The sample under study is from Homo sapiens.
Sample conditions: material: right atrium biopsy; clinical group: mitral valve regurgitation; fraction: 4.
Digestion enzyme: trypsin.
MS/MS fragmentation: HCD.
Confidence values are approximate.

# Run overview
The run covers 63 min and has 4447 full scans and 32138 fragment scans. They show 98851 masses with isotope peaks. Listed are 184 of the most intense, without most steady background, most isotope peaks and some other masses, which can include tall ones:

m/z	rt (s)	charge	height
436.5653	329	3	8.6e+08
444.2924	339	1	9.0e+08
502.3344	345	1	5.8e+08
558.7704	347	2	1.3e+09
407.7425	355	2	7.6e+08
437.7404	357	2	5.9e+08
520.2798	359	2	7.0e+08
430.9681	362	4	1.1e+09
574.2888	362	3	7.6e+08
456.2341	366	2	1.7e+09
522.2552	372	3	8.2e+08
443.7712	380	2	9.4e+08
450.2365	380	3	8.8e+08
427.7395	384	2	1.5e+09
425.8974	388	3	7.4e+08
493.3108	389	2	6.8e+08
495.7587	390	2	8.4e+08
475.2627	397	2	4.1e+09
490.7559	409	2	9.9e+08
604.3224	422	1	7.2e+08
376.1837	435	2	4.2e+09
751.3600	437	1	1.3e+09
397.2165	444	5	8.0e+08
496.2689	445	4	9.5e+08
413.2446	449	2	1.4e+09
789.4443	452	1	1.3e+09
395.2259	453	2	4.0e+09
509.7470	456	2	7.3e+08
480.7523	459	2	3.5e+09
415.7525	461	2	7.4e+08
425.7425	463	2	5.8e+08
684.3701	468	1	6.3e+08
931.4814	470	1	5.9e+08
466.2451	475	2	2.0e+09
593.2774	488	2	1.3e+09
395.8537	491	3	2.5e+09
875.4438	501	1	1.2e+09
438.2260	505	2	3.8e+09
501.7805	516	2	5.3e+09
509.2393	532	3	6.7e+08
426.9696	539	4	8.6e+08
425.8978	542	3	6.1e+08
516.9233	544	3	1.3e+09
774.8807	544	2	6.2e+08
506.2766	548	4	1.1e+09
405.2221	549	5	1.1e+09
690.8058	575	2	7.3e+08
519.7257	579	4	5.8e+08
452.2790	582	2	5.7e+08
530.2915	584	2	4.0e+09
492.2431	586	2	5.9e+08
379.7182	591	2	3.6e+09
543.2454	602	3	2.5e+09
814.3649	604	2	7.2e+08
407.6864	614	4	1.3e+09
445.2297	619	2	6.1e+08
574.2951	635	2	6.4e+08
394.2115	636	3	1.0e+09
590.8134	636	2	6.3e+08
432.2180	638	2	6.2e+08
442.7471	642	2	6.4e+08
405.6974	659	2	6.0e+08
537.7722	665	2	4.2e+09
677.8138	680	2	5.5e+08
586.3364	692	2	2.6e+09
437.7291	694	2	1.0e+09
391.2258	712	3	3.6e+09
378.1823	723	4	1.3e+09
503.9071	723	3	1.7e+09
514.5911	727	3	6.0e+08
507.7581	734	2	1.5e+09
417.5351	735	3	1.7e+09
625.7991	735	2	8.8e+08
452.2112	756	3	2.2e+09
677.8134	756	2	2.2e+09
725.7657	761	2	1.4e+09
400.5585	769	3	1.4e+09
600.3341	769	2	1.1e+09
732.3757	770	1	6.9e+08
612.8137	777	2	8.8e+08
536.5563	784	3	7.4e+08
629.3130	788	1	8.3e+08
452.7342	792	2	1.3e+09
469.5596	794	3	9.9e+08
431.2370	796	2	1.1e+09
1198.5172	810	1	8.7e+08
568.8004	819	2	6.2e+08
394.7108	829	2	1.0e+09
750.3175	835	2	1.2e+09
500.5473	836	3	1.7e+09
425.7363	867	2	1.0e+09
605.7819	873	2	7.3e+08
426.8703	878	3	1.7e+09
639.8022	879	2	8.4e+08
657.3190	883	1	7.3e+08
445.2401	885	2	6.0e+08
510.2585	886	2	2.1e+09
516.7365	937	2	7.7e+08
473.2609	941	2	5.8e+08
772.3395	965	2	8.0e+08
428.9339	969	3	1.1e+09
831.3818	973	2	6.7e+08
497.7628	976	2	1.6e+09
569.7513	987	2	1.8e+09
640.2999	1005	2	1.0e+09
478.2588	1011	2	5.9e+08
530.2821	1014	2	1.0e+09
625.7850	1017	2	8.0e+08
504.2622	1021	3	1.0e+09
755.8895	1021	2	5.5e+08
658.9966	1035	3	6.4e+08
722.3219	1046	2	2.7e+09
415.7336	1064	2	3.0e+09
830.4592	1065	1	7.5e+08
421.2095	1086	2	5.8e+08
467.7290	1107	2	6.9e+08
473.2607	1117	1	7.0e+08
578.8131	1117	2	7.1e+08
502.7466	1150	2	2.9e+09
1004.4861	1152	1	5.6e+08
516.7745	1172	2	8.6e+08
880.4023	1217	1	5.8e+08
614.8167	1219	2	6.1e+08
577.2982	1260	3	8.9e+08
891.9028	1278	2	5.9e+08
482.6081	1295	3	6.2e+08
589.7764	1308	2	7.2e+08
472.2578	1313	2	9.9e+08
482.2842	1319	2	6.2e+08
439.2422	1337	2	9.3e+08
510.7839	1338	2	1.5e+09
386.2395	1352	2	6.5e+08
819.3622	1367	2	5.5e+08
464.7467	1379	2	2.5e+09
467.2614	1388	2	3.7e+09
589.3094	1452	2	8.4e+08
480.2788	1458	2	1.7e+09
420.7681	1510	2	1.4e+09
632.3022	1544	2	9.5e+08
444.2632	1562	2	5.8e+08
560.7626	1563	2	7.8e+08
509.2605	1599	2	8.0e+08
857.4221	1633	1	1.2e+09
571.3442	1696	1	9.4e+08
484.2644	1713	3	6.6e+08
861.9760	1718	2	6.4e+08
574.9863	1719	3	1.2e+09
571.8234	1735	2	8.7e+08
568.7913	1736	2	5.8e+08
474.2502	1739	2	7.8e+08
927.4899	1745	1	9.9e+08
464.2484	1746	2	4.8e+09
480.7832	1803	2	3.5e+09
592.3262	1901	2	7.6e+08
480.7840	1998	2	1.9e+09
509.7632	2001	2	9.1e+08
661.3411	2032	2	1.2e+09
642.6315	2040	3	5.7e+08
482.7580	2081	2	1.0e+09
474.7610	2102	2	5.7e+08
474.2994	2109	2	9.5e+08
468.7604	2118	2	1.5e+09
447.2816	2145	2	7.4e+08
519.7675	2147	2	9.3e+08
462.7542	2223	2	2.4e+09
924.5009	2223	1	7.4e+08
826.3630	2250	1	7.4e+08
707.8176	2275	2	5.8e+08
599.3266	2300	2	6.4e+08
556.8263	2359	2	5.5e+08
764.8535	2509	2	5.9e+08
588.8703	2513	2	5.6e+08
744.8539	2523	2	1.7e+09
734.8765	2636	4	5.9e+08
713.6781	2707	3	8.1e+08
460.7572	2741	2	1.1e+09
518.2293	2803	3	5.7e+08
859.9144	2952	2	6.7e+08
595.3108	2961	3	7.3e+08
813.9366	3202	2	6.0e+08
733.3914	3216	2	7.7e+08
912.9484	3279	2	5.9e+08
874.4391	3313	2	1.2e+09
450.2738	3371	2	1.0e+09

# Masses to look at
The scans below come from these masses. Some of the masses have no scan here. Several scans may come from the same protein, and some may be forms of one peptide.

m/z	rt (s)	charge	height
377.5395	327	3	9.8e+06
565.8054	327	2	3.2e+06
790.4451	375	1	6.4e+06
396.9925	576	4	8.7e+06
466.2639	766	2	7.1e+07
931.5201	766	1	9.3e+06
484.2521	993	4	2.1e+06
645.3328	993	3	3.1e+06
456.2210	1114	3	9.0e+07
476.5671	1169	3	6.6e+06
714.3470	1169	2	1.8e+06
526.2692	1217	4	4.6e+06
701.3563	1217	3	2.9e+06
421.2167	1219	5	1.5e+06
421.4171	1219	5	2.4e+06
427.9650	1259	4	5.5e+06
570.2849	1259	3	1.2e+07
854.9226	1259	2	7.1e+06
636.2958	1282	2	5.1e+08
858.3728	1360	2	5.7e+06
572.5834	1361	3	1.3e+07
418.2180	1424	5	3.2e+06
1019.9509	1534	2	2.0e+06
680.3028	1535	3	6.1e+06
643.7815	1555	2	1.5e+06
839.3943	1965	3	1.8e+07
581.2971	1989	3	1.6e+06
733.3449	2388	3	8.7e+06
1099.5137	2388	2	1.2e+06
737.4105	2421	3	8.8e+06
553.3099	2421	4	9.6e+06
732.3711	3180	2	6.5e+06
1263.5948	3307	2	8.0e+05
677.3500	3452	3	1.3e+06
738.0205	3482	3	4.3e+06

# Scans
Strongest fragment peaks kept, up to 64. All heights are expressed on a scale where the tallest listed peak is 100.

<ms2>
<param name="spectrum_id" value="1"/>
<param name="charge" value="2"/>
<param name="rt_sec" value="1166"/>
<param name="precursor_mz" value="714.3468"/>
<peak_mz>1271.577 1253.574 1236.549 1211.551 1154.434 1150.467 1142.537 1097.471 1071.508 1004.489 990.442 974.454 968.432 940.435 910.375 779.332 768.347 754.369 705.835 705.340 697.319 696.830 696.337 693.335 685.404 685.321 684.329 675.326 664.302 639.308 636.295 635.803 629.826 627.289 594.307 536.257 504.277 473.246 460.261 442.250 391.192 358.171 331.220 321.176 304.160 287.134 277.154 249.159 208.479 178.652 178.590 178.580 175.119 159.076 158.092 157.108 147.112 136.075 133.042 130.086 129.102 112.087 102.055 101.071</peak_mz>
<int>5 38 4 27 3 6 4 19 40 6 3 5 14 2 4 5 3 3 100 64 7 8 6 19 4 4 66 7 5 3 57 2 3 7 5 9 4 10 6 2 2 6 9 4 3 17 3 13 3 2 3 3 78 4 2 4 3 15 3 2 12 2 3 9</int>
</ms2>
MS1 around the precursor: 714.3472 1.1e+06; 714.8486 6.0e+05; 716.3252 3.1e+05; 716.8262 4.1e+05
Peak identities:
y1: 175.12
y2: 331.22
y3: 460.26
y7++: 473.25
y9++: 594.31
b5: 639.31
b6: 768.35
b8: 968.43
b9: 1097.47
b10: 1253.57
b10++: 627.29
y1-H2O: 157.11
y1-NH3: 158.09
y3-H2O: 442.25
b10-NH3: 1236.55
a8: 940.44
precursor-H2O++: 705.34
precursor-NH3++: 705.84
imm. Q: 101.07
imm. E: 102.06
imm. R-NH3: 112.09
Shortlist:
- (pyro)-QELEREAEERR: 99%
From: Troponin I, cardiac muscle (TNNI3, P19429)
Likely co-fragmented peptide: TGQAPGYSYTAANK, charge 2, m/z 714.84; its peaks: y1 147.11, b2 159.08, b3 287.13, b4 358.17, y5 504.28, y7 754.37, y9 974.45, y10 1071.51

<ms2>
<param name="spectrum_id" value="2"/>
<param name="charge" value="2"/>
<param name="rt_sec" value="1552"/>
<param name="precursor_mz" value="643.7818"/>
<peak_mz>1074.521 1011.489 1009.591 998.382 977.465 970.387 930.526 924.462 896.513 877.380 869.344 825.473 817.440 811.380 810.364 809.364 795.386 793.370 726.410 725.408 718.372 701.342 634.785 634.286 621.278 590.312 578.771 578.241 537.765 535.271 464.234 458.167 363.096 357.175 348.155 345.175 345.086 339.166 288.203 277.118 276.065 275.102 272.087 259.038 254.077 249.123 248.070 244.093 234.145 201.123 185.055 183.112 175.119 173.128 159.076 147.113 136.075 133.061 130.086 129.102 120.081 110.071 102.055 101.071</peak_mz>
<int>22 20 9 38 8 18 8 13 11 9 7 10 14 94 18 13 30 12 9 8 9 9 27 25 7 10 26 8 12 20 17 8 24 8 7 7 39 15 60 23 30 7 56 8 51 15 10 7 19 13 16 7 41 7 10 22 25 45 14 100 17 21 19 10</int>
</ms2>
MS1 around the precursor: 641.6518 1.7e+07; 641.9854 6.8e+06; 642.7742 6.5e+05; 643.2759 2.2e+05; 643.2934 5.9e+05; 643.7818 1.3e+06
Peak identities:
y1: 147.11
y2: 234.15
y4: 464.23
y5: 535.27
y7: 811.38
y8: 924.46
y9: 1011.49
b2: 276.07
b3: 363.10
y1-H2O: 129.10
y1-NH3: 130.09
y3-H2O: 345.18
y7-H2O: 793.37
b3-H2O: 345.09
b4-H2O: 458.17
a2: 248.07
int P(ox)YA: 348.16
int P(ox)YATE: 578.24
imm. E: 102.06
imm. Y: 136.08
Shortlist:
- DC(cam)SLP(ox)YATESK: 75%
- something else: 25%
From: Fibulin-1 (FBLN1, P23142), if the peptide is right

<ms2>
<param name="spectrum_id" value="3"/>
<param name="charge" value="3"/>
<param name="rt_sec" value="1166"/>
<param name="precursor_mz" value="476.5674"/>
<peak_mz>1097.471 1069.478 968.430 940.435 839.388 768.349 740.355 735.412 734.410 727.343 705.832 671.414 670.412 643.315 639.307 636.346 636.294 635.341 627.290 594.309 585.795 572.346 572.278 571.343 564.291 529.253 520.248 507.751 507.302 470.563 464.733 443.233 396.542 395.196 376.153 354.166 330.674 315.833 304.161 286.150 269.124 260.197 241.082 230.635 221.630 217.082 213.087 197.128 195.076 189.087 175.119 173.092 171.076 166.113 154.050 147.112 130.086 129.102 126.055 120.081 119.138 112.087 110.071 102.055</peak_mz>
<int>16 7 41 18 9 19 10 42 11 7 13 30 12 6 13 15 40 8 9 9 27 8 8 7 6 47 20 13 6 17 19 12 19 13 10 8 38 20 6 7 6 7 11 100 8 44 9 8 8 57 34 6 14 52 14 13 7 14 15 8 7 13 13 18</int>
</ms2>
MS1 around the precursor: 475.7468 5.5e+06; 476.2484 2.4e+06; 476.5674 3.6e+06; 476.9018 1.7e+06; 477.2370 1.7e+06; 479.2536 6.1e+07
The same neutral mass as scan 1, in a different charge state and at about the same time. The peaks in common include that scan's b5, b6, b8, b9, b10++, y1 and y9++.
Peak identities:
y1: 175.12
y2++: 166.11
y3++: 230.64
y5++: 330.67
y6++: 395.20
y9++: 594.31
y9+++: 396.54
b2: 241.08
b3: 354.17
b5: 639.31
b6: 768.35
b7: 839.39
b8: 968.43
b9: 1097.47
b10++: 627.29
y3-NH3: 443.23
y3-H2O++: 221.63
y4-NH3: 572.28
y4-H2O++: 286.15
y5-NH3: 643.32
y7-NH3++: 464.73
y8-NH3++: 529.25
y9-NH3++: 585.80
a2: 213.09
a6: 740.36
a8: 940.44
a9: 1069.48
precursor-H2O+++: 470.56
imm. E: 102.06
imm. R-NH3: 112.09
Shortlist:
- (pyro)-QELEREAEERR: 99%
From: Troponin I, cardiac muscle (TNNI3, P19429)

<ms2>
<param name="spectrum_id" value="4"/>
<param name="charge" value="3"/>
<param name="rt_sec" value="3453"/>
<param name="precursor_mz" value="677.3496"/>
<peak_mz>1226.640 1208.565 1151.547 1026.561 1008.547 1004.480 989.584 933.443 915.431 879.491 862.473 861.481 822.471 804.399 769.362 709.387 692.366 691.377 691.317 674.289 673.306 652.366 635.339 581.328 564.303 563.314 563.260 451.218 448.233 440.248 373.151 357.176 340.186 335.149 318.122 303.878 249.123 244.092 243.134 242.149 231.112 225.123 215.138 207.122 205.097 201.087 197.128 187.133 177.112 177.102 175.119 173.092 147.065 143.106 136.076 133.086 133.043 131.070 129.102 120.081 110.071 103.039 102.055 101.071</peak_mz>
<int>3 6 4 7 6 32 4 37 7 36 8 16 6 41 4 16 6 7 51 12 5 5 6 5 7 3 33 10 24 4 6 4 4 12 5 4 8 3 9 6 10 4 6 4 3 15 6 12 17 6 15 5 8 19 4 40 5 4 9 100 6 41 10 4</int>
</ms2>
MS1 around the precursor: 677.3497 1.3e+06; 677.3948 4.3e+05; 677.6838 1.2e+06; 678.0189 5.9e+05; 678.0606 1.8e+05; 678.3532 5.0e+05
Peak identities:
y1: 175.12
y2: 335.15
y3: 448.23
y4: 563.26
y5: 691.32
y6: 804.40
y7: 933.44
y8: 1004.48
y9: 1151.55
y10: 1208.57
b5: 581.33
b6: 652.37
b7: 709.39
b8: 822.47
b9: 879.49
b10: 1026.56
b12: 1226.64
y2-NH3: 318.12
y5-H2O: 673.31
y5-NH3: 674.29
y7-H2O: 915.43
b4-NH3: 451.22
b5-H2O: 563.31
b5-NH3: 564.30
b6-NH3: 635.34
b7-H2O: 691.38
b7-NH3: 692.37
b9-H2O: 861.48
b9-NH3: 862.47
b10-H2O: 1008.55
a1: 101.07
int AE-CO: 173.09
int GF-CO: 177.10
int AE: 201.09
int GF: 205.10
int LE-CO: 215.14
int LE-H2O: 225.12
int LQ: 242.15
int LE: 243.13
int QD: 244.09
int PLE: 340.19
int LQD: 357.18
imm. E: 102.06
imm. F: 120.08
imm. C(cam): 133.04
Shortlist:
- QPLELAGLGFAELQDLC(cam)R: 98%
From: Troponin I, cardiac muscle (TNNI3, P19429)

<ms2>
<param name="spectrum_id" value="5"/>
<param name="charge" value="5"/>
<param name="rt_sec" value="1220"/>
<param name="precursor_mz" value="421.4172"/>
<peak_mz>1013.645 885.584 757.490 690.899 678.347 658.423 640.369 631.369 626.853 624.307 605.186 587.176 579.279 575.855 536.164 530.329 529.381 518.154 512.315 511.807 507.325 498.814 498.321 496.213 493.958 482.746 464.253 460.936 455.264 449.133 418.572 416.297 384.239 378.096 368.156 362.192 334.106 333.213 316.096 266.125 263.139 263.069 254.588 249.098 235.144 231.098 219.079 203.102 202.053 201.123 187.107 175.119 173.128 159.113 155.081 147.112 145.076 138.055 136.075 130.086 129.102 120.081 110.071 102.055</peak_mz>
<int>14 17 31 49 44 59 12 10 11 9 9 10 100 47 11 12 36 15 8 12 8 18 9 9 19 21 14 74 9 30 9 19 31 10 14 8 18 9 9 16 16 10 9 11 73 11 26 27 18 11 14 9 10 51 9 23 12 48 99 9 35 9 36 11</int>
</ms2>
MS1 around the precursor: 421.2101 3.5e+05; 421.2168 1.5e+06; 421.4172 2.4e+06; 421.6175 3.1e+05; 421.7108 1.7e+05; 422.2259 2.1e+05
Peak identities:
y1: 147.11
y3: 416.30
y4: 529.38
y5: 658.42
y6: 757.49
y7: 885.58
y8: 1013.65
y8++: 507.33
y9++: 575.86
y9+++: 384.24
y11++: 690.90
y11+++: 460.94
y12+++: 493.96
b2: 219.08
b3: 334.11
b4: 449.13
b5: 536.16
y1-H2O: 129.10
y1-NH3: 130.09
y8-H2O++: 498.32
y8-NH3++: 498.81
y10-H2O++: 631.37
b2-CH4SO: 155.08
b3-H2O: 316.10
b5-H2O: 518.15
b6-H2O: 605.19
int SV-CO: 159.11
int VT-CO: 173.13
int SV: 187.11
int VT: 201.12
int TE-CO: 203.10
int TE: 231.10
int M(ox)D: 263.07
int HQ: 266.13
int TEH: 368.16
int M(ox)DD: 378.10
int TEHQ: 496.21
int ELLR: 512.32
imm. E: 102.06
imm. H: 110.07
Shortlist:
- AM(ox)DDSSVTEHQKVELLRK via the M+1 peak: 99%
From: Carnitine O-acetyltransferase (CRAT, P43155)

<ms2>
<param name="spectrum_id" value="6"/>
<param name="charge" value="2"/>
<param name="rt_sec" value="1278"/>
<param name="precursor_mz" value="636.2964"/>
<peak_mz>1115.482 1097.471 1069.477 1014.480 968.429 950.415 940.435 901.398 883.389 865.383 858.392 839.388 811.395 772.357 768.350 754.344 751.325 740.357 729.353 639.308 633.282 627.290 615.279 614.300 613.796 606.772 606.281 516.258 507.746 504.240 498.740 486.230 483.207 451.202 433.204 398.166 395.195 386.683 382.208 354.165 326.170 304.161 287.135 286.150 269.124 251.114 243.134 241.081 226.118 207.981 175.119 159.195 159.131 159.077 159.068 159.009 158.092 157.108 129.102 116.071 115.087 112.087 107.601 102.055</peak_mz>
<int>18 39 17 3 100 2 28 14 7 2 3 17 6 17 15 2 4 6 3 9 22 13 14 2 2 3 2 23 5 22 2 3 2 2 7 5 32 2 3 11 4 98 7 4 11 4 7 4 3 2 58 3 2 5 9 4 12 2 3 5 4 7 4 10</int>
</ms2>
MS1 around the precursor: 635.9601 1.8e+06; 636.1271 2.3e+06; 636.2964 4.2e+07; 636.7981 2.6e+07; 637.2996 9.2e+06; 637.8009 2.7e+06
Relative to scan 1, the neutral mass is about 156.10 Da lighter. Recurring here: that scan's b5, b6, b8, b9 and y1. Moved by the same mass, divided by the ion's charge: scan 1's y3 to 304.16 (y2 here), y7++ to 395.20 (y6++ here), y9++ to 516.26 (y8++ here).
Peak identities:
y1: 175.12
y2: 304.16
y3: 433.20
y4: 504.24
y5: 633.28
y6++: 395.20
y8++: 516.26
b2: 241.08
b3: 354.17
b4: 483.21
b5: 639.31
b6: 768.35
b7: 839.39
b8: 968.43
b9: 1097.47
y1-H2O: 157.11
y1-NH3: 158.09
y2-H2O: 286.15
y2-NH3: 287.14
y4-H2O: 486.23
y6-NH3: 772.36
y6-NH3++: 386.68
y7-NH3: 901.40
y7-NH3++: 451.20
y8-NH3: 1014.48
y8-NH3++: 507.75
b6-NH3: 751.33
b8-H2O: 950.42
a3: 326.17
a6: 740.36
a7: 811.40
a8: 940.44
a9: 1069.48
precursor-H2O++: 627.29
int EL: 243.13
imm. E: 102.06
imm. R-NH3: 112.09
Shortlist:
- (pyro)-QELEREAEER: 99%
From: Troponin I, cardiac muscle (TNNI3, P19429)

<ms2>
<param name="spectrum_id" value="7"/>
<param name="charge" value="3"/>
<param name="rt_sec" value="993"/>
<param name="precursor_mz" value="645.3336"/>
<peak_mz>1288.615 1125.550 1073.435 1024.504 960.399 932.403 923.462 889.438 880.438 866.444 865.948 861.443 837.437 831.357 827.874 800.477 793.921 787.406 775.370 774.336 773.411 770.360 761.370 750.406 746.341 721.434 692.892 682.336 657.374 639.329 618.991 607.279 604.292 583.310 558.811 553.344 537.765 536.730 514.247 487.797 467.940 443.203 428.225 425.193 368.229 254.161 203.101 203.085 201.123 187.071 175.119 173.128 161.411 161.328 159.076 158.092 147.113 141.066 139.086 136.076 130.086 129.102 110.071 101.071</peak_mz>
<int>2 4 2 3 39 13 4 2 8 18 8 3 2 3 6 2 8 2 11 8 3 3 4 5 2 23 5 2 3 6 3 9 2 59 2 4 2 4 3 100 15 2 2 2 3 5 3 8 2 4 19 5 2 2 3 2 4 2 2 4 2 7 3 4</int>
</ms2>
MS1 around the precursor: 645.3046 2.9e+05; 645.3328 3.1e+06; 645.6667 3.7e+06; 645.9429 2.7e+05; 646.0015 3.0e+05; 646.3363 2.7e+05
Peak identities:
y1: 175.12
y5: 553.34
y7: 721.43
y9++: 487.80
y17+++: 583.31
b2: 187.07
b9: 831.36
b10: 960.40
b12++: 607.28
b16++: 775.37
b18++: 880.44
y1-NH3: 158.09
y3-NH3: 368.23
y12-NH3++: 657.37
y13-NH3++: 692.89
y14-NH3++: 750.41
y15-NH3++: 793.92
y16-NH3++: 837.44
y17-NH3++: 865.95
y18-NH3++: 923.46
a2: 159.08
a10: 932.40
precursor-H2O+++: 639.33
int PR: 254.16
int AARE: 428.23
Shortlist:
- ADGSSDAAREPRPAPAPIR: 90%
From: Troponin I, cardiac muscle (TNNI3, P19429)

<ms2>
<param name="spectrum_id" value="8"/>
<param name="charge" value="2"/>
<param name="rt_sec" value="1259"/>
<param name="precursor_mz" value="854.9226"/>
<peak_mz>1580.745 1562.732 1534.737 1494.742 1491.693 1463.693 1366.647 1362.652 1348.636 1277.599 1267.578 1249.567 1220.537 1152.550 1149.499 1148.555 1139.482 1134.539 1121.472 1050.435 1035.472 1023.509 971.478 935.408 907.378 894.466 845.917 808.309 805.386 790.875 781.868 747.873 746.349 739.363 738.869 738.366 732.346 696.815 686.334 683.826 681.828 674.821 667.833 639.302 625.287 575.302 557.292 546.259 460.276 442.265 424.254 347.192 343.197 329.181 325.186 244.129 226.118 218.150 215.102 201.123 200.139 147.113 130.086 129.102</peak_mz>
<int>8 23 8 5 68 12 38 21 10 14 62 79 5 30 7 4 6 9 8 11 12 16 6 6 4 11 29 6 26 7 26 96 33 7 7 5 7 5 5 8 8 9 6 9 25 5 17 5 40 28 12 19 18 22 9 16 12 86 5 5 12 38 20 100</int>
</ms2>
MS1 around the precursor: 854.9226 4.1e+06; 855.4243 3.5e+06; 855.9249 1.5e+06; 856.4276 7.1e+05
Peak identities:
y1: 147.11
y2: 218.15
y3: 347.19
y4: 460.28
y5: 575.30
y6: 738.37
y7: 894.47
y8: 1023.51
y9: 1152.55
y10: 1267.58
y11: 1366.65
y11++: 683.83
y12: 1494.74
y12++: 747.87
y13++: 805.39
b2: 215.10
b3: 343.20
b4: 442.27
b5: 557.29
b6: 686.33
b8: 971.48
b9: 1134.54
b10: 1249.57
b10++: 625.29
b11: 1362.65
b11++: 681.83
b12: 1491.69
b12++: 746.35
b13: 1562.73
b13++: 781.87
y1-H2O: 129.10
y1-NH3: 130.09
y2-H2O: 200.14
y2-NH3: 201.12
y3-H2O: 329.18
y11-H2O: 1348.64
y11-H2O++: 674.82
y12-H2O++: 738.87
y12-NH3++: 739.36
b3-H2O: 325.19
b4-H2O: 424.25
a12: 1463.69
a13: 1534.74
precursor-H2O++: 845.92
int DK: 244.13
Shortlist:
- VDKVDEERYDIEAK: 99%
From: Troponin I, cardiac muscle (TNNI3, P19429)

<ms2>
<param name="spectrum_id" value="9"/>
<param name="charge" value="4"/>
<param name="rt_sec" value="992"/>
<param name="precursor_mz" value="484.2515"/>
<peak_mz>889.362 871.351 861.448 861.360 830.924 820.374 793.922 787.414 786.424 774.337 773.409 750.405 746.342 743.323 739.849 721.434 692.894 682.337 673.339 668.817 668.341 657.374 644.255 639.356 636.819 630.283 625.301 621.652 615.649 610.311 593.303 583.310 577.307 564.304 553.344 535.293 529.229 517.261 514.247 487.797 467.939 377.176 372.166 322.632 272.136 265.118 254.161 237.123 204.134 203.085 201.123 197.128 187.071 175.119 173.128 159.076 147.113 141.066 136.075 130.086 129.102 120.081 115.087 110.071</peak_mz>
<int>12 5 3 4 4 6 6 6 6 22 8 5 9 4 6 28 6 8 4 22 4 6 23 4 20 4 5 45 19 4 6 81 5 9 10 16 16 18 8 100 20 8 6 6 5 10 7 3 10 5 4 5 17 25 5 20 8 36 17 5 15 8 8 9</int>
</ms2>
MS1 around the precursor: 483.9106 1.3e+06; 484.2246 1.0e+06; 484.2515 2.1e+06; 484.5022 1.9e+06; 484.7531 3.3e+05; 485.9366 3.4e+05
The same neutral mass as scan 7, in a different charge state and at about the same time. Recurring here: that scan's b2, y1, y5, y7, y9++ and y17+++.
Peak identities:
y1: 175.12
y5: 553.34
y7: 721.43
y9++: 487.80
y13+++: 467.94
y15+++: 535.29
y16+++: 564.30
y17+++: 583.31
y18+++: 621.65
b2: 187.07
b11++: 529.23
b15++: 739.85
y12-NH3++: 657.37
y13-NH3++: 692.89
y14-NH3++: 750.41
y15-NH3++: 793.92
a2: 159.08
int PR: 254.16
Shortlist:
- ADGSSDAAREPRPAPAPIR: 99%
From: Troponin I, cardiac muscle (TNNI3, P19429)

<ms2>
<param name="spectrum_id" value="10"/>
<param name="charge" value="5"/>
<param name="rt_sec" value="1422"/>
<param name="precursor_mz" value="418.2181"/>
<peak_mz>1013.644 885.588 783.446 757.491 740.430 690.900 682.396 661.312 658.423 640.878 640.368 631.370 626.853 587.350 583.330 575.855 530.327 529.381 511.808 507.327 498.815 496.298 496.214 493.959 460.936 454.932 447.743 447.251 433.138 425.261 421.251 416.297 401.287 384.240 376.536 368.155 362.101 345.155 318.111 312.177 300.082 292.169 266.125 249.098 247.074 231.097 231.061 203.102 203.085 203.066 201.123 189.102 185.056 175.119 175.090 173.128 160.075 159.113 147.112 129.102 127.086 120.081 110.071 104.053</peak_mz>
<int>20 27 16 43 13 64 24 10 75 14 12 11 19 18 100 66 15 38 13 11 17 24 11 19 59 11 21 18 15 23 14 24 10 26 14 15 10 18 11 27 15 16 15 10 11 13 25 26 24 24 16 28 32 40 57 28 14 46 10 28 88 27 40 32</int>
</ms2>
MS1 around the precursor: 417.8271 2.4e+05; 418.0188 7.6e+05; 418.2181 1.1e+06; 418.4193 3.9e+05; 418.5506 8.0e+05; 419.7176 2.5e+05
Peak identities:
y1: 147.11
y3: 416.30
y4: 529.38
y5: 658.42
y6: 757.49
y7: 885.59
y8: 1013.64
y8++: 507.33
y9++: 575.86
y9+++: 384.24
y11++: 690.90
y11+++: 460.94
y12++: 740.43
y12+++: 493.96
b2: 203.09
b3: 318.11
b4: 433.14
y1-H2O: 129.10
y8-NH3++: 498.82
y10-H2O++: 631.37
a2: 175.09
int VT-CO: 173.13
int DS-H2O: 185.06
int VT: 201.12
int DS: 203.07
int TE-CO: 203.10
int DD: 231.06
int TE: 231.10
int MD: 247.07
int HQ: 266.13
int MDD: 362.10
int TEH: 368.16
int TEHQ: 496.21
imm. M: 104.05
imm. H: 110.07
Shortlist:
- AMDDSSVTEHQKVELLRK via the M+1 peak: 99%
From: Carnitine O-acetyltransferase (CRAT, P43155)

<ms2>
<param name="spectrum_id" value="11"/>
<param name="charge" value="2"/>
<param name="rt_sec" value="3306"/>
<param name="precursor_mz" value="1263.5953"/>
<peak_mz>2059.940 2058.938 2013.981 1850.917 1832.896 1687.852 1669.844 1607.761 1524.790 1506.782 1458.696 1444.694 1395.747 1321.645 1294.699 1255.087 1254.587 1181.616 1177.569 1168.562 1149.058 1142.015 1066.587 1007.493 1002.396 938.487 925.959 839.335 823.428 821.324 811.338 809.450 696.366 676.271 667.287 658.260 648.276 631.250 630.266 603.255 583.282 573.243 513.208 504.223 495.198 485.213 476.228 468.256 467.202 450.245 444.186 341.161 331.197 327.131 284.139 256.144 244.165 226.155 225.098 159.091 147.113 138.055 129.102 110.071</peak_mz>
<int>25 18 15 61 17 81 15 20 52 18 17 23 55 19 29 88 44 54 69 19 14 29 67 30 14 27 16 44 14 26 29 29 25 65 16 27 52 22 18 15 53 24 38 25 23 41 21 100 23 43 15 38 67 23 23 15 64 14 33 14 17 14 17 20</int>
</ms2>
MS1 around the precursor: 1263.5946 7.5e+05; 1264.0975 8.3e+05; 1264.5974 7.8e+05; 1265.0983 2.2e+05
Peak identities:
y1: 147.11
y2: 244.17
y3: 331.20
y4: 468.26
y5: 583.28
y6: 696.37
y7: 809.45
y8: 938.49
y9: 1066.59
y10: 1181.62
y11: 1294.70
y12: 1395.75
y13: 1524.79
y14: 1687.85
y15: 1850.92
y15++: 925.96
y16: 2013.98
y16++: 1007.49
y18++: 1149.06
y19++: 1177.57
b4: 327.13
b5: 513.21
b6: 676.27
b7: 839.34
b8: 1002.40
b17: 2058.94
b19++: 1142.02
y1-H2O: 129.10
y2-H2O: 226.16
y4-H2O: 450.25
y13-H2O: 1506.78
y14-H2O: 1669.84
y15-H2O: 1832.90
y19-H2O++: 1168.56
b5-H2O: 495.20
b6-H2O: 658.26
b7-H2O: 821.32
a5: 485.21
a6: 648.28
a7: 811.34
precursor-H2O++: 1254.59
precursor-NH3++: 1255.09
int HS: 225.10
int PW-CO: 256.14
int PW: 284.14
int GPW: 341.16
int GPWY: 504.22
imm. H: 110.07
imm. W: 159.09
b17 isotope: 2059.94
Shortlist:
- GDGPWYYYETIDKELIDHSPK: 99%
From: NADH dehydrogenase [ubiquinone] 1 beta subcomplex subunit 5, mitochondrial (NDUFB5, O43674)

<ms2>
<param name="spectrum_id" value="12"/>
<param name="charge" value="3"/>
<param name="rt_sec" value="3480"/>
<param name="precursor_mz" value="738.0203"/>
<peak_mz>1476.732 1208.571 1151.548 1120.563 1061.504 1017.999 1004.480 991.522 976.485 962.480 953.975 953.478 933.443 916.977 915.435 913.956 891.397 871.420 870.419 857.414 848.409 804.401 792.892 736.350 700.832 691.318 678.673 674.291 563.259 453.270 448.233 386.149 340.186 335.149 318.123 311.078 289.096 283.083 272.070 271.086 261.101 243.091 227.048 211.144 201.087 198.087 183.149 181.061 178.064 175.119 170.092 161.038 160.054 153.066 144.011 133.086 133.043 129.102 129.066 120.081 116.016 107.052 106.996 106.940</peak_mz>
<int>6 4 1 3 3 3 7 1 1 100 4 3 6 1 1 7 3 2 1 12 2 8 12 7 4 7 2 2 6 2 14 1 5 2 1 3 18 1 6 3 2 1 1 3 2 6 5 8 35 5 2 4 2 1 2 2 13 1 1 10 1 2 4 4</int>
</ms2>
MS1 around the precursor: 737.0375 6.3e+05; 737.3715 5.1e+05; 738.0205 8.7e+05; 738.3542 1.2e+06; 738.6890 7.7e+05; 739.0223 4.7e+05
Peak identities: no ion series assigned
Shortlist: no reliable match

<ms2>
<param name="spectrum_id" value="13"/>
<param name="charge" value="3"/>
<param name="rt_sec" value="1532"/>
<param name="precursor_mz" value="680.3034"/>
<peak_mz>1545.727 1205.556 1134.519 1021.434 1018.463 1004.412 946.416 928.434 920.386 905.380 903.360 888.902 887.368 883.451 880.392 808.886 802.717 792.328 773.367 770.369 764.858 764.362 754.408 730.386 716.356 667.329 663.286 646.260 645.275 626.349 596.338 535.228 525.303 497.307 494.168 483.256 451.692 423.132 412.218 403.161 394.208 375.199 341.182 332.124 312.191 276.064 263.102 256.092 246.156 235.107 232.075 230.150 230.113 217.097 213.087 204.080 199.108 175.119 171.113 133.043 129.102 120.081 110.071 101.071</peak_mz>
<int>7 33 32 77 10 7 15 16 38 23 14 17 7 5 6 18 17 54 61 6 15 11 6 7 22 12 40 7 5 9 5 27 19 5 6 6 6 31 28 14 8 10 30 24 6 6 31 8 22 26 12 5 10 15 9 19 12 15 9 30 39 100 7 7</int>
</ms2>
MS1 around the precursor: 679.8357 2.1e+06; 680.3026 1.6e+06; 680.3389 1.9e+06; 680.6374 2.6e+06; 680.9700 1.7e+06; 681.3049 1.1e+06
Peak identities:
y1: 175.12
y2: 246.16
y3: 375.20
y4: 535.23
y5: 663.29
y6: 792.33
y7: 920.39
y8: 1021.43
y9: 1134.52
y10: 1205.56
y11++: 667.33
y13: 1545.73
y13++: 773.37
y14++: 808.89
y15++: 888.90
y16++: 946.42
b2: 263.10
b3: 423.13
b4: 494.17
b8: 905.38
b9: 1018.46
y5-H2O: 645.28
y5-NH3: 646.26
y7-NH3: 903.36
y7-H2O++: 451.69
y8-NH3: 1004.41
y13-H2O++: 764.36
y13-NH3++: 764.86
y15-NH3++: 880.39
b8-H2O: 887.37
a2: 235.11
int C(cam)A-CO: 204.08
int PD: 213.09
int TQ: 230.11
int C(cam)A: 232.08
int DC(cam): 276.06
int PDK: 341.18
int APDK: 412.22
int PDKAI: 525.30
int PDKAIT: 626.35
imm. Q: 101.07
imm. F: 120.08
imm. C(cam): 133.04
Shortlist:
- FDC(cam)APDKAITQEQC(cam)EAR: 99%
From: Lysosomal alpha-glucosidase (GAA, P10253)

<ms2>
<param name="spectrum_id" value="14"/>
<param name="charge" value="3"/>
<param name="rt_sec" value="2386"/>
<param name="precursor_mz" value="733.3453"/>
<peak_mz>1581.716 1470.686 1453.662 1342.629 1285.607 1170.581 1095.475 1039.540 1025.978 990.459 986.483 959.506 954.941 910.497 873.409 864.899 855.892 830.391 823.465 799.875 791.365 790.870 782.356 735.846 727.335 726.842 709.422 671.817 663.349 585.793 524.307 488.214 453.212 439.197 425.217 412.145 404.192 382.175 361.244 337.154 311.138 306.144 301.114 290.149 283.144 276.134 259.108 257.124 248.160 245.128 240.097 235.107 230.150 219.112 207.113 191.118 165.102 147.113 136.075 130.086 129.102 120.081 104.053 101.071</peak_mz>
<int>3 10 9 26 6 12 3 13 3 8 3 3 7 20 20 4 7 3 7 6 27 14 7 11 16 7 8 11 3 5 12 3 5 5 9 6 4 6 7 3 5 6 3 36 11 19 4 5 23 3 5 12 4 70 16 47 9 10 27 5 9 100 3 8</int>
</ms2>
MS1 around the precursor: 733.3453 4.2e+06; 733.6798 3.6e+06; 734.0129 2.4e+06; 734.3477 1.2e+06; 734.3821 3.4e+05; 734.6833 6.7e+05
Peak identities:
y1: 147.11
y2: 248.16
y3: 361.24
y4: 524.31
y6: 709.42
y7: 823.47
y8: 910.50
y9: 1039.54
y10: 1170.58
y10++: 585.79
y11: 1285.61
y12: 1342.63
y12++: 671.82
y13: 1470.69
y13++: 735.85
y14++: 799.88
y15++: 873.41
y16++: 954.94
y17++: 990.46
y18++: 1025.98
b2: 219.11
b3: 290.15
b4: 453.21
y1-H2O: 129.10
y1-NH3: 130.09
y2-H2O: 230.15
y13-NH3: 1453.66
y13-H2O++: 726.84
y14-NH3: 1581.72
y14-H2O++: 790.87
y14-NH3++: 791.37
y15-NH3++: 864.90
a2: 191.12
a4: 425.22
precursor-H2O+++: 727.34
int AY-CO: 207.11
int AY: 235.11
int QQ: 257.12
int FQ: 276.13
int YF-CO: 283.14
int QGD: 301.11
int AAY: 306.14
int YF: 311.14
int AYF: 382.18
int FQQ: 404.19
int YFQ: 439.20
imm. Q: 101.07
imm. M: 104.05
imm. F: 120.08
imm. Y: 136.08
Shortlist:
- FAAYFQQGDMESNGKYITK: 99%
From: Glucose-6-phosphate isomerase (GPI, P06744)

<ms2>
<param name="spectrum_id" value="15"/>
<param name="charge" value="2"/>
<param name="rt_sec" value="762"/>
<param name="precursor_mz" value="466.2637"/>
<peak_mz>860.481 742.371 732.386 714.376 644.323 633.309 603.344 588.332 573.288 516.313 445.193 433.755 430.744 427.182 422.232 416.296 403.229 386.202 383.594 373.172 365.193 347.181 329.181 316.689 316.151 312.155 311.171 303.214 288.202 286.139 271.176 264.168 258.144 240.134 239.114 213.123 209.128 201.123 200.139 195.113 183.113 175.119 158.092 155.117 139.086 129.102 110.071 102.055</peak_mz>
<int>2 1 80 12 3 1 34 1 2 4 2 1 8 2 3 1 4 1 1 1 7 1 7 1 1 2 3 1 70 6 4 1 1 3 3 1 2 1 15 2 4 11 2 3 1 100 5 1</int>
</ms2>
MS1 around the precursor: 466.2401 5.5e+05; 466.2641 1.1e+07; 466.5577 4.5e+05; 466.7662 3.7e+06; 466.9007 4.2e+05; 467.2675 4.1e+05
Peak identities:
y1: 175.12
y2: 288.20
y3: 403.23
y4: 516.31
y5: 603.34
y6: 732.39
y7: 860.48
y7++: 430.74
b2: 200.14
b3: 329.18
b6: 644.32
y1-NH3: 158.09
y2-NH3: 271.18
y3-NH3: 386.20
y6-H2O: 714.38
y7-NH3++: 422.23
b2-NH3: 183.11
b3-H2O: 311.17
b3-NH3: 312.16
int SL: 201.12
int KE-H2O: 240.13
int KE: 258.14
int SLD: 316.15
int ESLD: 445.19
imm. E: 102.06
Shortlist:
- AKESLDLR: 99%
From: Troponin I, cardiac muscle (TNNI3, P19429)

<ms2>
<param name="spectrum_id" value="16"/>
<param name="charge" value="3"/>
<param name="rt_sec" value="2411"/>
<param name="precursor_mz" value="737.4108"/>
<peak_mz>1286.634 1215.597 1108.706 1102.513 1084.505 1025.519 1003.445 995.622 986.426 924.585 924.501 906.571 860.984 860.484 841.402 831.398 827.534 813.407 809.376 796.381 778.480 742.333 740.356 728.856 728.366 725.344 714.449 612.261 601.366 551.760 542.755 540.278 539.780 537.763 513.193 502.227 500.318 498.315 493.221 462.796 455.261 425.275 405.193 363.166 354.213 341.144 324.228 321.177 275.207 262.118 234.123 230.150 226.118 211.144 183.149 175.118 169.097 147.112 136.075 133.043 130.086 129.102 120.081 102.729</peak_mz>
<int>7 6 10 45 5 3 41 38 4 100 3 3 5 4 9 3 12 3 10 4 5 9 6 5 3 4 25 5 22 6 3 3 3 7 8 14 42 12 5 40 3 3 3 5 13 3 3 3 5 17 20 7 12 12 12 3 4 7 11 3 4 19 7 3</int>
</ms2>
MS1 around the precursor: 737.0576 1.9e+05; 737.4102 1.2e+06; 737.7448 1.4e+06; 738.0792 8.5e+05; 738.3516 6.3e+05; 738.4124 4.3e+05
Peak identities:
y1: 147.11
y2: 275.21
y4: 500.32
y5: 601.37
y6: 714.45
y7: 827.53
y8: 924.59
y8++: 462.80
y9: 995.62
y9++: 498.32
y10: 1108.71
y16++: 860.48
b2: 262.12
b3: 363.17
b7: 831.40
b9: 1003.45
b9++: 502.23
b10: 1102.51
b10++: 551.76
b11: 1215.60
b12: 1286.63
y1-H2O: 129.10
y1-NH3: 130.09
y8-H2O: 906.57
b9-NH3: 986.43
b9-H2O++: 493.22
b10-H2O: 1084.51
b10-H2O++: 542.76
a2: 234.12
int AP: 169.10
int PL-CO: 183.15
int PL: 211.14
int PQ: 226.12
int TK: 230.15
int PLI: 324.23
int PQD: 341.14
int KPQ: 354.21
int PLIT: 425.28
int TKPQ: 455.26
int PQDGD: 513.19
int PQDGDV: 612.26
imm. F: 120.08
y16++ isotope: 860.98
Shortlist:
- NFTKPQDGDVIAPLITPQKK: 99%
From: Deoxynucleoside triphosphate triphosphohydrolase SAMHD1 (SAMHD1, Q9Y3Z3)

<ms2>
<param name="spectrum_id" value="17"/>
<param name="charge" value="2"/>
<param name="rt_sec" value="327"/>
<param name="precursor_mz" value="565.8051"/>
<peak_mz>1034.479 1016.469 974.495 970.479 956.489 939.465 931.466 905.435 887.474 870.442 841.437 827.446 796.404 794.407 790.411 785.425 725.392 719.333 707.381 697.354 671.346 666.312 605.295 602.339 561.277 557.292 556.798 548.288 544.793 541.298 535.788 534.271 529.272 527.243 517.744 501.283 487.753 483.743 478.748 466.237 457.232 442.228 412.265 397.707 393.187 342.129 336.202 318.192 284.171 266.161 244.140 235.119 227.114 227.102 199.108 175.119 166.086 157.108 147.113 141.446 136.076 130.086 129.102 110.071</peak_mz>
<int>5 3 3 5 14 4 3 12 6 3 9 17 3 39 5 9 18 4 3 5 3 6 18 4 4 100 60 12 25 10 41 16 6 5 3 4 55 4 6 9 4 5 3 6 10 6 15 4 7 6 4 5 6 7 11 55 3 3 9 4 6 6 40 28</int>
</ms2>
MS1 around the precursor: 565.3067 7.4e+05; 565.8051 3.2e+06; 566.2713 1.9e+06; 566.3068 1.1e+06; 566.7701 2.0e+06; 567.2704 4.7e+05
Peak identities:
y1: 175.12
y5: 602.34
y8: 887.47
b2: 244.14
b5: 529.27
b7: 671.35
b8: 827.45
b9: 956.49
b9++: 478.75
y1-H2O: 157.11
y8-NH3: 870.44
b2-NH3: 227.11
b9-NH3: 939.47
precursor-H2O++: 556.80
precursor-NH3++: 557.29
Shortlist:
- SRGVEAARER: 98%
From: Glucose-6-phosphate isomerase (GPI, P06744)

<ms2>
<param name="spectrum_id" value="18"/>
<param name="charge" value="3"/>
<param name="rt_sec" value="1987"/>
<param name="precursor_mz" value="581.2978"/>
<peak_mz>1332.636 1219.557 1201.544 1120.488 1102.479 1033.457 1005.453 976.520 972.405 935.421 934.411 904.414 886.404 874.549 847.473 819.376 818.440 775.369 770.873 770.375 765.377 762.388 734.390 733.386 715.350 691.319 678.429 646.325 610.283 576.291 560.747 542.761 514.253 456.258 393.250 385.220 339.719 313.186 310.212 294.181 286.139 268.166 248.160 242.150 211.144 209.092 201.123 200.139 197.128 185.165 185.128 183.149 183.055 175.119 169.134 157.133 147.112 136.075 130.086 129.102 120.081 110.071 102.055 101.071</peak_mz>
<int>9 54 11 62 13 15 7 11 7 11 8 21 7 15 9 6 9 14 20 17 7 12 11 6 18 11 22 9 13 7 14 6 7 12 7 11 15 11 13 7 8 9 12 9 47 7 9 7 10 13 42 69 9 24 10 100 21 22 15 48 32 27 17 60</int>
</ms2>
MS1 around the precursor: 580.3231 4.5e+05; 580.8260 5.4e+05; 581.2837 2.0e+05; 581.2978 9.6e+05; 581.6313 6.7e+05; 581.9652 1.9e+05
Peak identities:
y1: 147.11
y2: 248.16
y3: 385.22
y4: 456.26
y5: 646.33
y6: 775.37
y7: 904.41
y8: 1033.46
y9: 1120.49
y9++: 560.75
y10: 1219.56
y10++: 610.28
y11: 1332.64
y12++: 715.35
b2: 185.13
b3: 313.19
y1-H2O: 129.10
y1-NH3: 130.09
y7-H2O: 886.40
y9-H2O: 1102.48
y10-H2O: 1201.54
y13-H2O++: 770.38
y13-NH3++: 770.87
a2: 157.13
int PI-CO: 183.15
int PI: 211.14
int LQ: 242.15
int PIV: 310.21
imm. Q: 101.07
imm. E: 102.06
imm. H: 110.07
Shortlist:
- ALQPIVSEEEW(kyn)AHTK: 90%
From: Carnitine O-acetyltransferase (CRAT, P43155)

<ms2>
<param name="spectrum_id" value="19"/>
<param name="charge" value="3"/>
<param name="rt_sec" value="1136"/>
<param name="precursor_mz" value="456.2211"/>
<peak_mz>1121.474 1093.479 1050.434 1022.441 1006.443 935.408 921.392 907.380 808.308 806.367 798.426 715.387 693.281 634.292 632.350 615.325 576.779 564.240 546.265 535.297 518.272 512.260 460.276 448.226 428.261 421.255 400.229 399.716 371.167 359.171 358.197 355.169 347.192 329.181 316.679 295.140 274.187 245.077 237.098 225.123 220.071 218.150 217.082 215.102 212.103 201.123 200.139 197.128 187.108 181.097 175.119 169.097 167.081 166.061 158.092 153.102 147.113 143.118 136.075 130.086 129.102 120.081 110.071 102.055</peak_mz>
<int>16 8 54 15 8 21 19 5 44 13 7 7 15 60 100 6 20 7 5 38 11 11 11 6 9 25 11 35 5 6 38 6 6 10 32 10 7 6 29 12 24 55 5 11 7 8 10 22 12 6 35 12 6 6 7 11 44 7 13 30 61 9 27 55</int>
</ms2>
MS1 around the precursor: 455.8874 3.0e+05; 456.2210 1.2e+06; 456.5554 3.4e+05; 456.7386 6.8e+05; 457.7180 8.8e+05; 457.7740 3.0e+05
Compared with scan 8, this peptide measures about 342.19 Da lighter. Shared peaks include that scan's b2, y1, y2, y3 and y4. Shifted by that mass, divided by the ion's charge: scan 8's b10 to 907.38 (b7 here), y12++ to 576.78 (y9++ here), y13++ to 634.29 (y10++ here).
Peak identities:
y1: 147.11
y2: 218.15
y3: 347.19
y4: 460.28
y8++: 512.26
y9++: 576.78
y10++: 634.29
b2: 215.10
b7: 907.38
y1-H2O: 129.10
y1-NH3: 130.09
y2-H2O: 200.14
y2-NH3: 201.12
y3-H2O: 329.18
a2: 187.11
int ERYD: 564.24
imm. E: 102.06
imm. Y: 136.08
Shortlist:
- VDEERYDIEAK: 99%
From: Troponin I, cardiac muscle (TNNI3, P19429) (or a close relative)

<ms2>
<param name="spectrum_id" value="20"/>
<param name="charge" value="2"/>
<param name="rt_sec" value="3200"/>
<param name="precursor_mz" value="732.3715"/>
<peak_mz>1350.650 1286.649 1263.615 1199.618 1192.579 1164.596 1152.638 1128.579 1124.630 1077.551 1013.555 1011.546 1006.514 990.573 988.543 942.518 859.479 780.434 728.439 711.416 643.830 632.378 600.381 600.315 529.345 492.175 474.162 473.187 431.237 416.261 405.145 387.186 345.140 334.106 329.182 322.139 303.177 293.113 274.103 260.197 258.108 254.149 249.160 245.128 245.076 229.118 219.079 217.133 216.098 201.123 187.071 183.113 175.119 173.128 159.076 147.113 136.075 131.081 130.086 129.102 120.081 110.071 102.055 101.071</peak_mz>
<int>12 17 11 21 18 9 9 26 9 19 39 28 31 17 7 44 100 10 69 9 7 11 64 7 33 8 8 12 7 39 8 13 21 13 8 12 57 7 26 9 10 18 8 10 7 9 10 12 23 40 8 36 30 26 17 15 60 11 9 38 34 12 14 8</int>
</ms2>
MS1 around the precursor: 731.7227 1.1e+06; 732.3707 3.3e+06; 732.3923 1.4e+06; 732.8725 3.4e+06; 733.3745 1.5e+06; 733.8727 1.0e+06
Peak identities:
y1: 175.12
y3: 303.18
y4: 416.26
y5: 529.35
y6: 600.38
y7: 728.44
y8: 859.48
y9: 1006.51
y10: 1077.55
y11: 1192.58
y12: 1263.62
y13: 1350.65
b2: 201.12
b4: 387.19
y7-NH3: 711.42
y9-CH4SO: 942.52
y10-CH4SO: 1013.56
y11-CH4SO: 1128.58
y12-CH4SO: 1199.62
y13-CH4SO: 1286.65
b2-H2O: 183.11
b3-H2O: 254.15
a2: 173.13
int SA-CO: 131.08
int SA: 159.08
int AD: 187.07
int AM(ox): 219.08
int ADA: 258.11
int SAD: 274.10
int DAM(ox): 334.11
int SADA: 345.14
int ADAM(ox): 405.15
imm. Q: 101.07
Shortlist:
- ISADAM(ox)MQALLGAR: 99%
From: Troponin I, cardiac muscle (TNNI3, P19429)

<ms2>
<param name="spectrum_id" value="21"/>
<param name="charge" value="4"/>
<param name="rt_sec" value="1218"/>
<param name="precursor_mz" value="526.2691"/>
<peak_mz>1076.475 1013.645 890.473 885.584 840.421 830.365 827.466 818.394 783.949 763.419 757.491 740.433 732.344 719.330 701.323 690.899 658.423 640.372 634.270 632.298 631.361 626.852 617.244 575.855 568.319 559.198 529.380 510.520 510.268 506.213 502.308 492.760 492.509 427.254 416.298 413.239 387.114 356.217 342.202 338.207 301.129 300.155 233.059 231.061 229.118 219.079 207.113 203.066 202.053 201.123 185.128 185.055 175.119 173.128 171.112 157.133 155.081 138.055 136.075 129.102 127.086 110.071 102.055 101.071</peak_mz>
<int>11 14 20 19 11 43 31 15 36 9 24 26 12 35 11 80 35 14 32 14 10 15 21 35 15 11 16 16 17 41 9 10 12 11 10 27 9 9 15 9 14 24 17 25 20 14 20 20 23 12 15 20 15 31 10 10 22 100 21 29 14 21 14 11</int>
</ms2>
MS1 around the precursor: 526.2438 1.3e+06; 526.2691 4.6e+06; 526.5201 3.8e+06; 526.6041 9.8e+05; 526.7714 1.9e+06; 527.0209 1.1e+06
Peak identities:
y3: 416.30
y4: 529.38
y5: 658.42
y6: 757.49
y7: 885.58
y8: 1013.65
y9++: 575.86
y10++: 640.37
y10+++: 427.25
y11++: 690.90
y12++: 740.43
y13++: 783.95
y14++: 827.47
b2: 219.08
y1-H2O: 129.10
b2-CH4SO: 155.08
b6-CH4SO: 559.20
precursor-CH4SO++++: 510.27
int ELL-H2O: 338.21
int VEL: 342.20
int ELL: 356.22
imm. Q: 101.07
imm. E: 102.06
imm. H: 110.07
precursor-CH4SO++++ isotope: 510.52
Shortlist:
- AM(ox)DDSSVTEHQKVELLRK: 99%
From: Carnitine O-acetyltransferase (CRAT, P43155)
Likely co-fragmented peptide: TVYHAEEIQC(cam)NGR, charge 3, m/z 526.24; its peaks: y1 175.12, b2 201.12, y4 506.21, y5 634.27, b6 701.32, b7 830.37, y9 1076.48

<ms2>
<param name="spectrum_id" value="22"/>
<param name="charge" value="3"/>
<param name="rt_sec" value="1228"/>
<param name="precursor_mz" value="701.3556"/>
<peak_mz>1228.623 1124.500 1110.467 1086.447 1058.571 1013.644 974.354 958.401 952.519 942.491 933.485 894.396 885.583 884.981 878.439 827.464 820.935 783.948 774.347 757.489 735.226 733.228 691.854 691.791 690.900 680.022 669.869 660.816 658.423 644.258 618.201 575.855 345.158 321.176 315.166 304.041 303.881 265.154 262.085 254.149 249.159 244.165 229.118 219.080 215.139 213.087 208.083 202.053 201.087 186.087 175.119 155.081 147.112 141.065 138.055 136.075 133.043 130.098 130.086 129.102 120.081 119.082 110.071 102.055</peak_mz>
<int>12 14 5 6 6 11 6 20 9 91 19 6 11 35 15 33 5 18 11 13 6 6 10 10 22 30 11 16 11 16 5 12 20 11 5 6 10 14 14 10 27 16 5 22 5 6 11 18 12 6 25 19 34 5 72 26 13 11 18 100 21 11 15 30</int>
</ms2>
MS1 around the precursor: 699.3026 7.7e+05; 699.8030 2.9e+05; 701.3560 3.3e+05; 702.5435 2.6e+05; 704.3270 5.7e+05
Same neutral mass as scan 21, at another charge and at about the same time. The peaks in common include that scan's y5, y6, y7, y8, y9++, y11++, y13++ and y14++.
Peak identities:
y1: 147.11
y5: 658.42
y6: 757.49
y7: 885.58
y8: 1013.64
y9++: 575.86
y11++: 690.90
y13++: 783.95
y14++: 827.46
y15++: 884.98
y16++: 942.49
b2: 219.08
y1-H2O: 129.10
y1-NH3: 130.09
y16-H2O++: 933.49
b2-CH4SO: 155.08
precursor-CH4SO+++: 680.02
imm. E: 102.06
imm. H: 110.07
Shortlist:
- AM(ox)DDSSVTEHQKVELLRK: 99%
From: Carnitine O-acetyltransferase (CRAT, P43155)

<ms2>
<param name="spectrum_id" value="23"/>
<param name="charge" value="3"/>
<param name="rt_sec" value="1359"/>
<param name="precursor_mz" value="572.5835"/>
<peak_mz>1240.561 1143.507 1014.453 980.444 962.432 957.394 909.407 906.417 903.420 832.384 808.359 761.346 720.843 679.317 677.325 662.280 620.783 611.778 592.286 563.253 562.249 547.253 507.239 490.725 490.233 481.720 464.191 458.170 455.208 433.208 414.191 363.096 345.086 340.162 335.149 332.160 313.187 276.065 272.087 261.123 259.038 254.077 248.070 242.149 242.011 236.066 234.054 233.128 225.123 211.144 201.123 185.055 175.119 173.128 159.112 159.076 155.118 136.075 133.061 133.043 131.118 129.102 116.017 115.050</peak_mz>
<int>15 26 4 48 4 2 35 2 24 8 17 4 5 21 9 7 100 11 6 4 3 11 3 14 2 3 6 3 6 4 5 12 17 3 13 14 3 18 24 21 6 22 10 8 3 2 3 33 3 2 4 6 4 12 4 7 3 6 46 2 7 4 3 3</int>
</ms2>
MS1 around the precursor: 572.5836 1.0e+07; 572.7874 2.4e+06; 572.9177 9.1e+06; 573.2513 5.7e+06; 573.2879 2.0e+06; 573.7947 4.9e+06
Peak identities:
y1: 175.12
y2: 335.15
y3: 464.19
y4: 592.29
y5: 679.32
y5++: 340.16
y6: 808.36
y7: 909.41
y7++: 455.21
y8: 980.44
y8++: 490.73
y9: 1143.51
y10: 1240.56
y10++: 620.78
y11++: 677.33
y12++: 720.84
b2: 276.07
b3: 363.10
y8-H2O: 962.43
y8-H2O++: 481.72
y9-H2O++: 563.25
y10-H2O++: 611.78
b3-H2O: 345.09
b4-H2O: 458.17
a2: 248.07
int SL-CO: 173.13
int SL: 201.12
int LP: 211.14
int PY-CO: 233.13
int PY: 261.12
int PYA: 332.16
int PYAT: 433.21
int PYATE: 562.25
imm. C(cam): 133.04
imm. Y: 136.08
Shortlist:
- DC(cam)SLPYATESKEC(cam)R: 99%
From: Fibulin-1 (FBLN1, P23142)

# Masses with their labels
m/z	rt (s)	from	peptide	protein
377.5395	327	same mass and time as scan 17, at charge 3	SRGVEAARER	GPI
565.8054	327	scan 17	SRGVEAARER	GPI
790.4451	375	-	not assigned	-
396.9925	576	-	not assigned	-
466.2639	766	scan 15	AKESLDLR	TNNI3
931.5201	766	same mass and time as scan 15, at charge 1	AKESLDLR	TNNI3
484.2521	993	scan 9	ADGSSDAAREPRPAPAPIR	TNNI3
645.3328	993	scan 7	ADGSSDAAREPRPAPAPIR	TNNI3
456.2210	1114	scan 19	VDEERYDIEAK	TNNI3 (or a close relative)
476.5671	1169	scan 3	(pyro)-QELEREAEERR	TNNI3
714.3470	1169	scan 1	(pyro)-QELEREAEERR	TNNI3
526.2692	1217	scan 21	AM(ox)DDSSVTEHQKVELLRK	CRAT
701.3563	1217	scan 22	AM(ox)DDSSVTEHQKVELLRK	CRAT
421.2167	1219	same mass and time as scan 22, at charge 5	AM(ox)DDSSVTEHQKVELLRK	CRAT
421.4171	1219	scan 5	AM(ox)DDSSVTEHQKVELLRK via the M+1 peak	CRAT
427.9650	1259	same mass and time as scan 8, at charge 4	VDKVDEERYDIEAK	TNNI3
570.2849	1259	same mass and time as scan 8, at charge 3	VDKVDEERYDIEAK	TNNI3
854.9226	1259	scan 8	VDKVDEERYDIEAK	TNNI3
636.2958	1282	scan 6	(pyro)-QELEREAEER	TNNI3
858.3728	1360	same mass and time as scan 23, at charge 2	DC(cam)SLPYATESKEC(cam)R	FBLN1
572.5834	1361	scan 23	DC(cam)SLPYATESKEC(cam)R	FBLN1
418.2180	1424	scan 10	AMDDSSVTEHQKVELLRK via the M+1 peak	CRAT
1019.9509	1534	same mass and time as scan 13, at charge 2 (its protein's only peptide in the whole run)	FDC(cam)APDKAITQEQC(cam)EAR	GAA (rests on one peptide)
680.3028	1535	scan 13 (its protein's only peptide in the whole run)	FDC(cam)APDKAITQEQC(cam)EAR	GAA (rests on one peptide)
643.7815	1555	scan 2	DC(cam)SLP(ox)YATESK (uncertain)	FBLN1, if the peptide is right
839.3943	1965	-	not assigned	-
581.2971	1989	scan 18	ALQPIVSEEEW(kyn)AHTK	CRAT
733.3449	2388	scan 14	FAAYFQQGDMESNGKYITK	GPI
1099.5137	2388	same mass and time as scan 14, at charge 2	FAAYFQQGDMESNGKYITK	GPI
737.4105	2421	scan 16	NFTKPQDGDVIAPLITPQKK	SAMHD1
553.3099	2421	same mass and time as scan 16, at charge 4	NFTKPQDGDVIAPLITPQKK	SAMHD1
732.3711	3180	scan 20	ISADAM(ox)MQALLGAR	TNNI3
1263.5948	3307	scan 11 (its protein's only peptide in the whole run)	GDGPWYYYETIDKELIDHSPK	NDUFB5 (rests on one peptide)
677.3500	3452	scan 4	QPLELAGLGFAELQDLC(cam)R	TNNI3
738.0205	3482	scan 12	not assigned	-

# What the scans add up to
- Scans 1, 3, 4, 6, 7, 8, 9, 15, 19 and 20: 8 peptides of Troponin I, cardiac muscle (TNNI3, P19429). These scans cover residues 2-20, 59-69, 81-98, 104-117 and 149-170 of its 210 residues. 1 of the peptides could also come from a close relative.
- Scans 5, 10, 18, 21 and 22: 2 peptides of Carnitine O-acetyltransferase (CRAT, P43155). These scans cover residues 53-67 and 481-498 of its 626 residues.
- Scans 14 and 17: 2 peptides of Glucose-6-phosphate isomerase (GPI, P06744). These scans cover residues 74-83 and 348-366 of its 558 residues.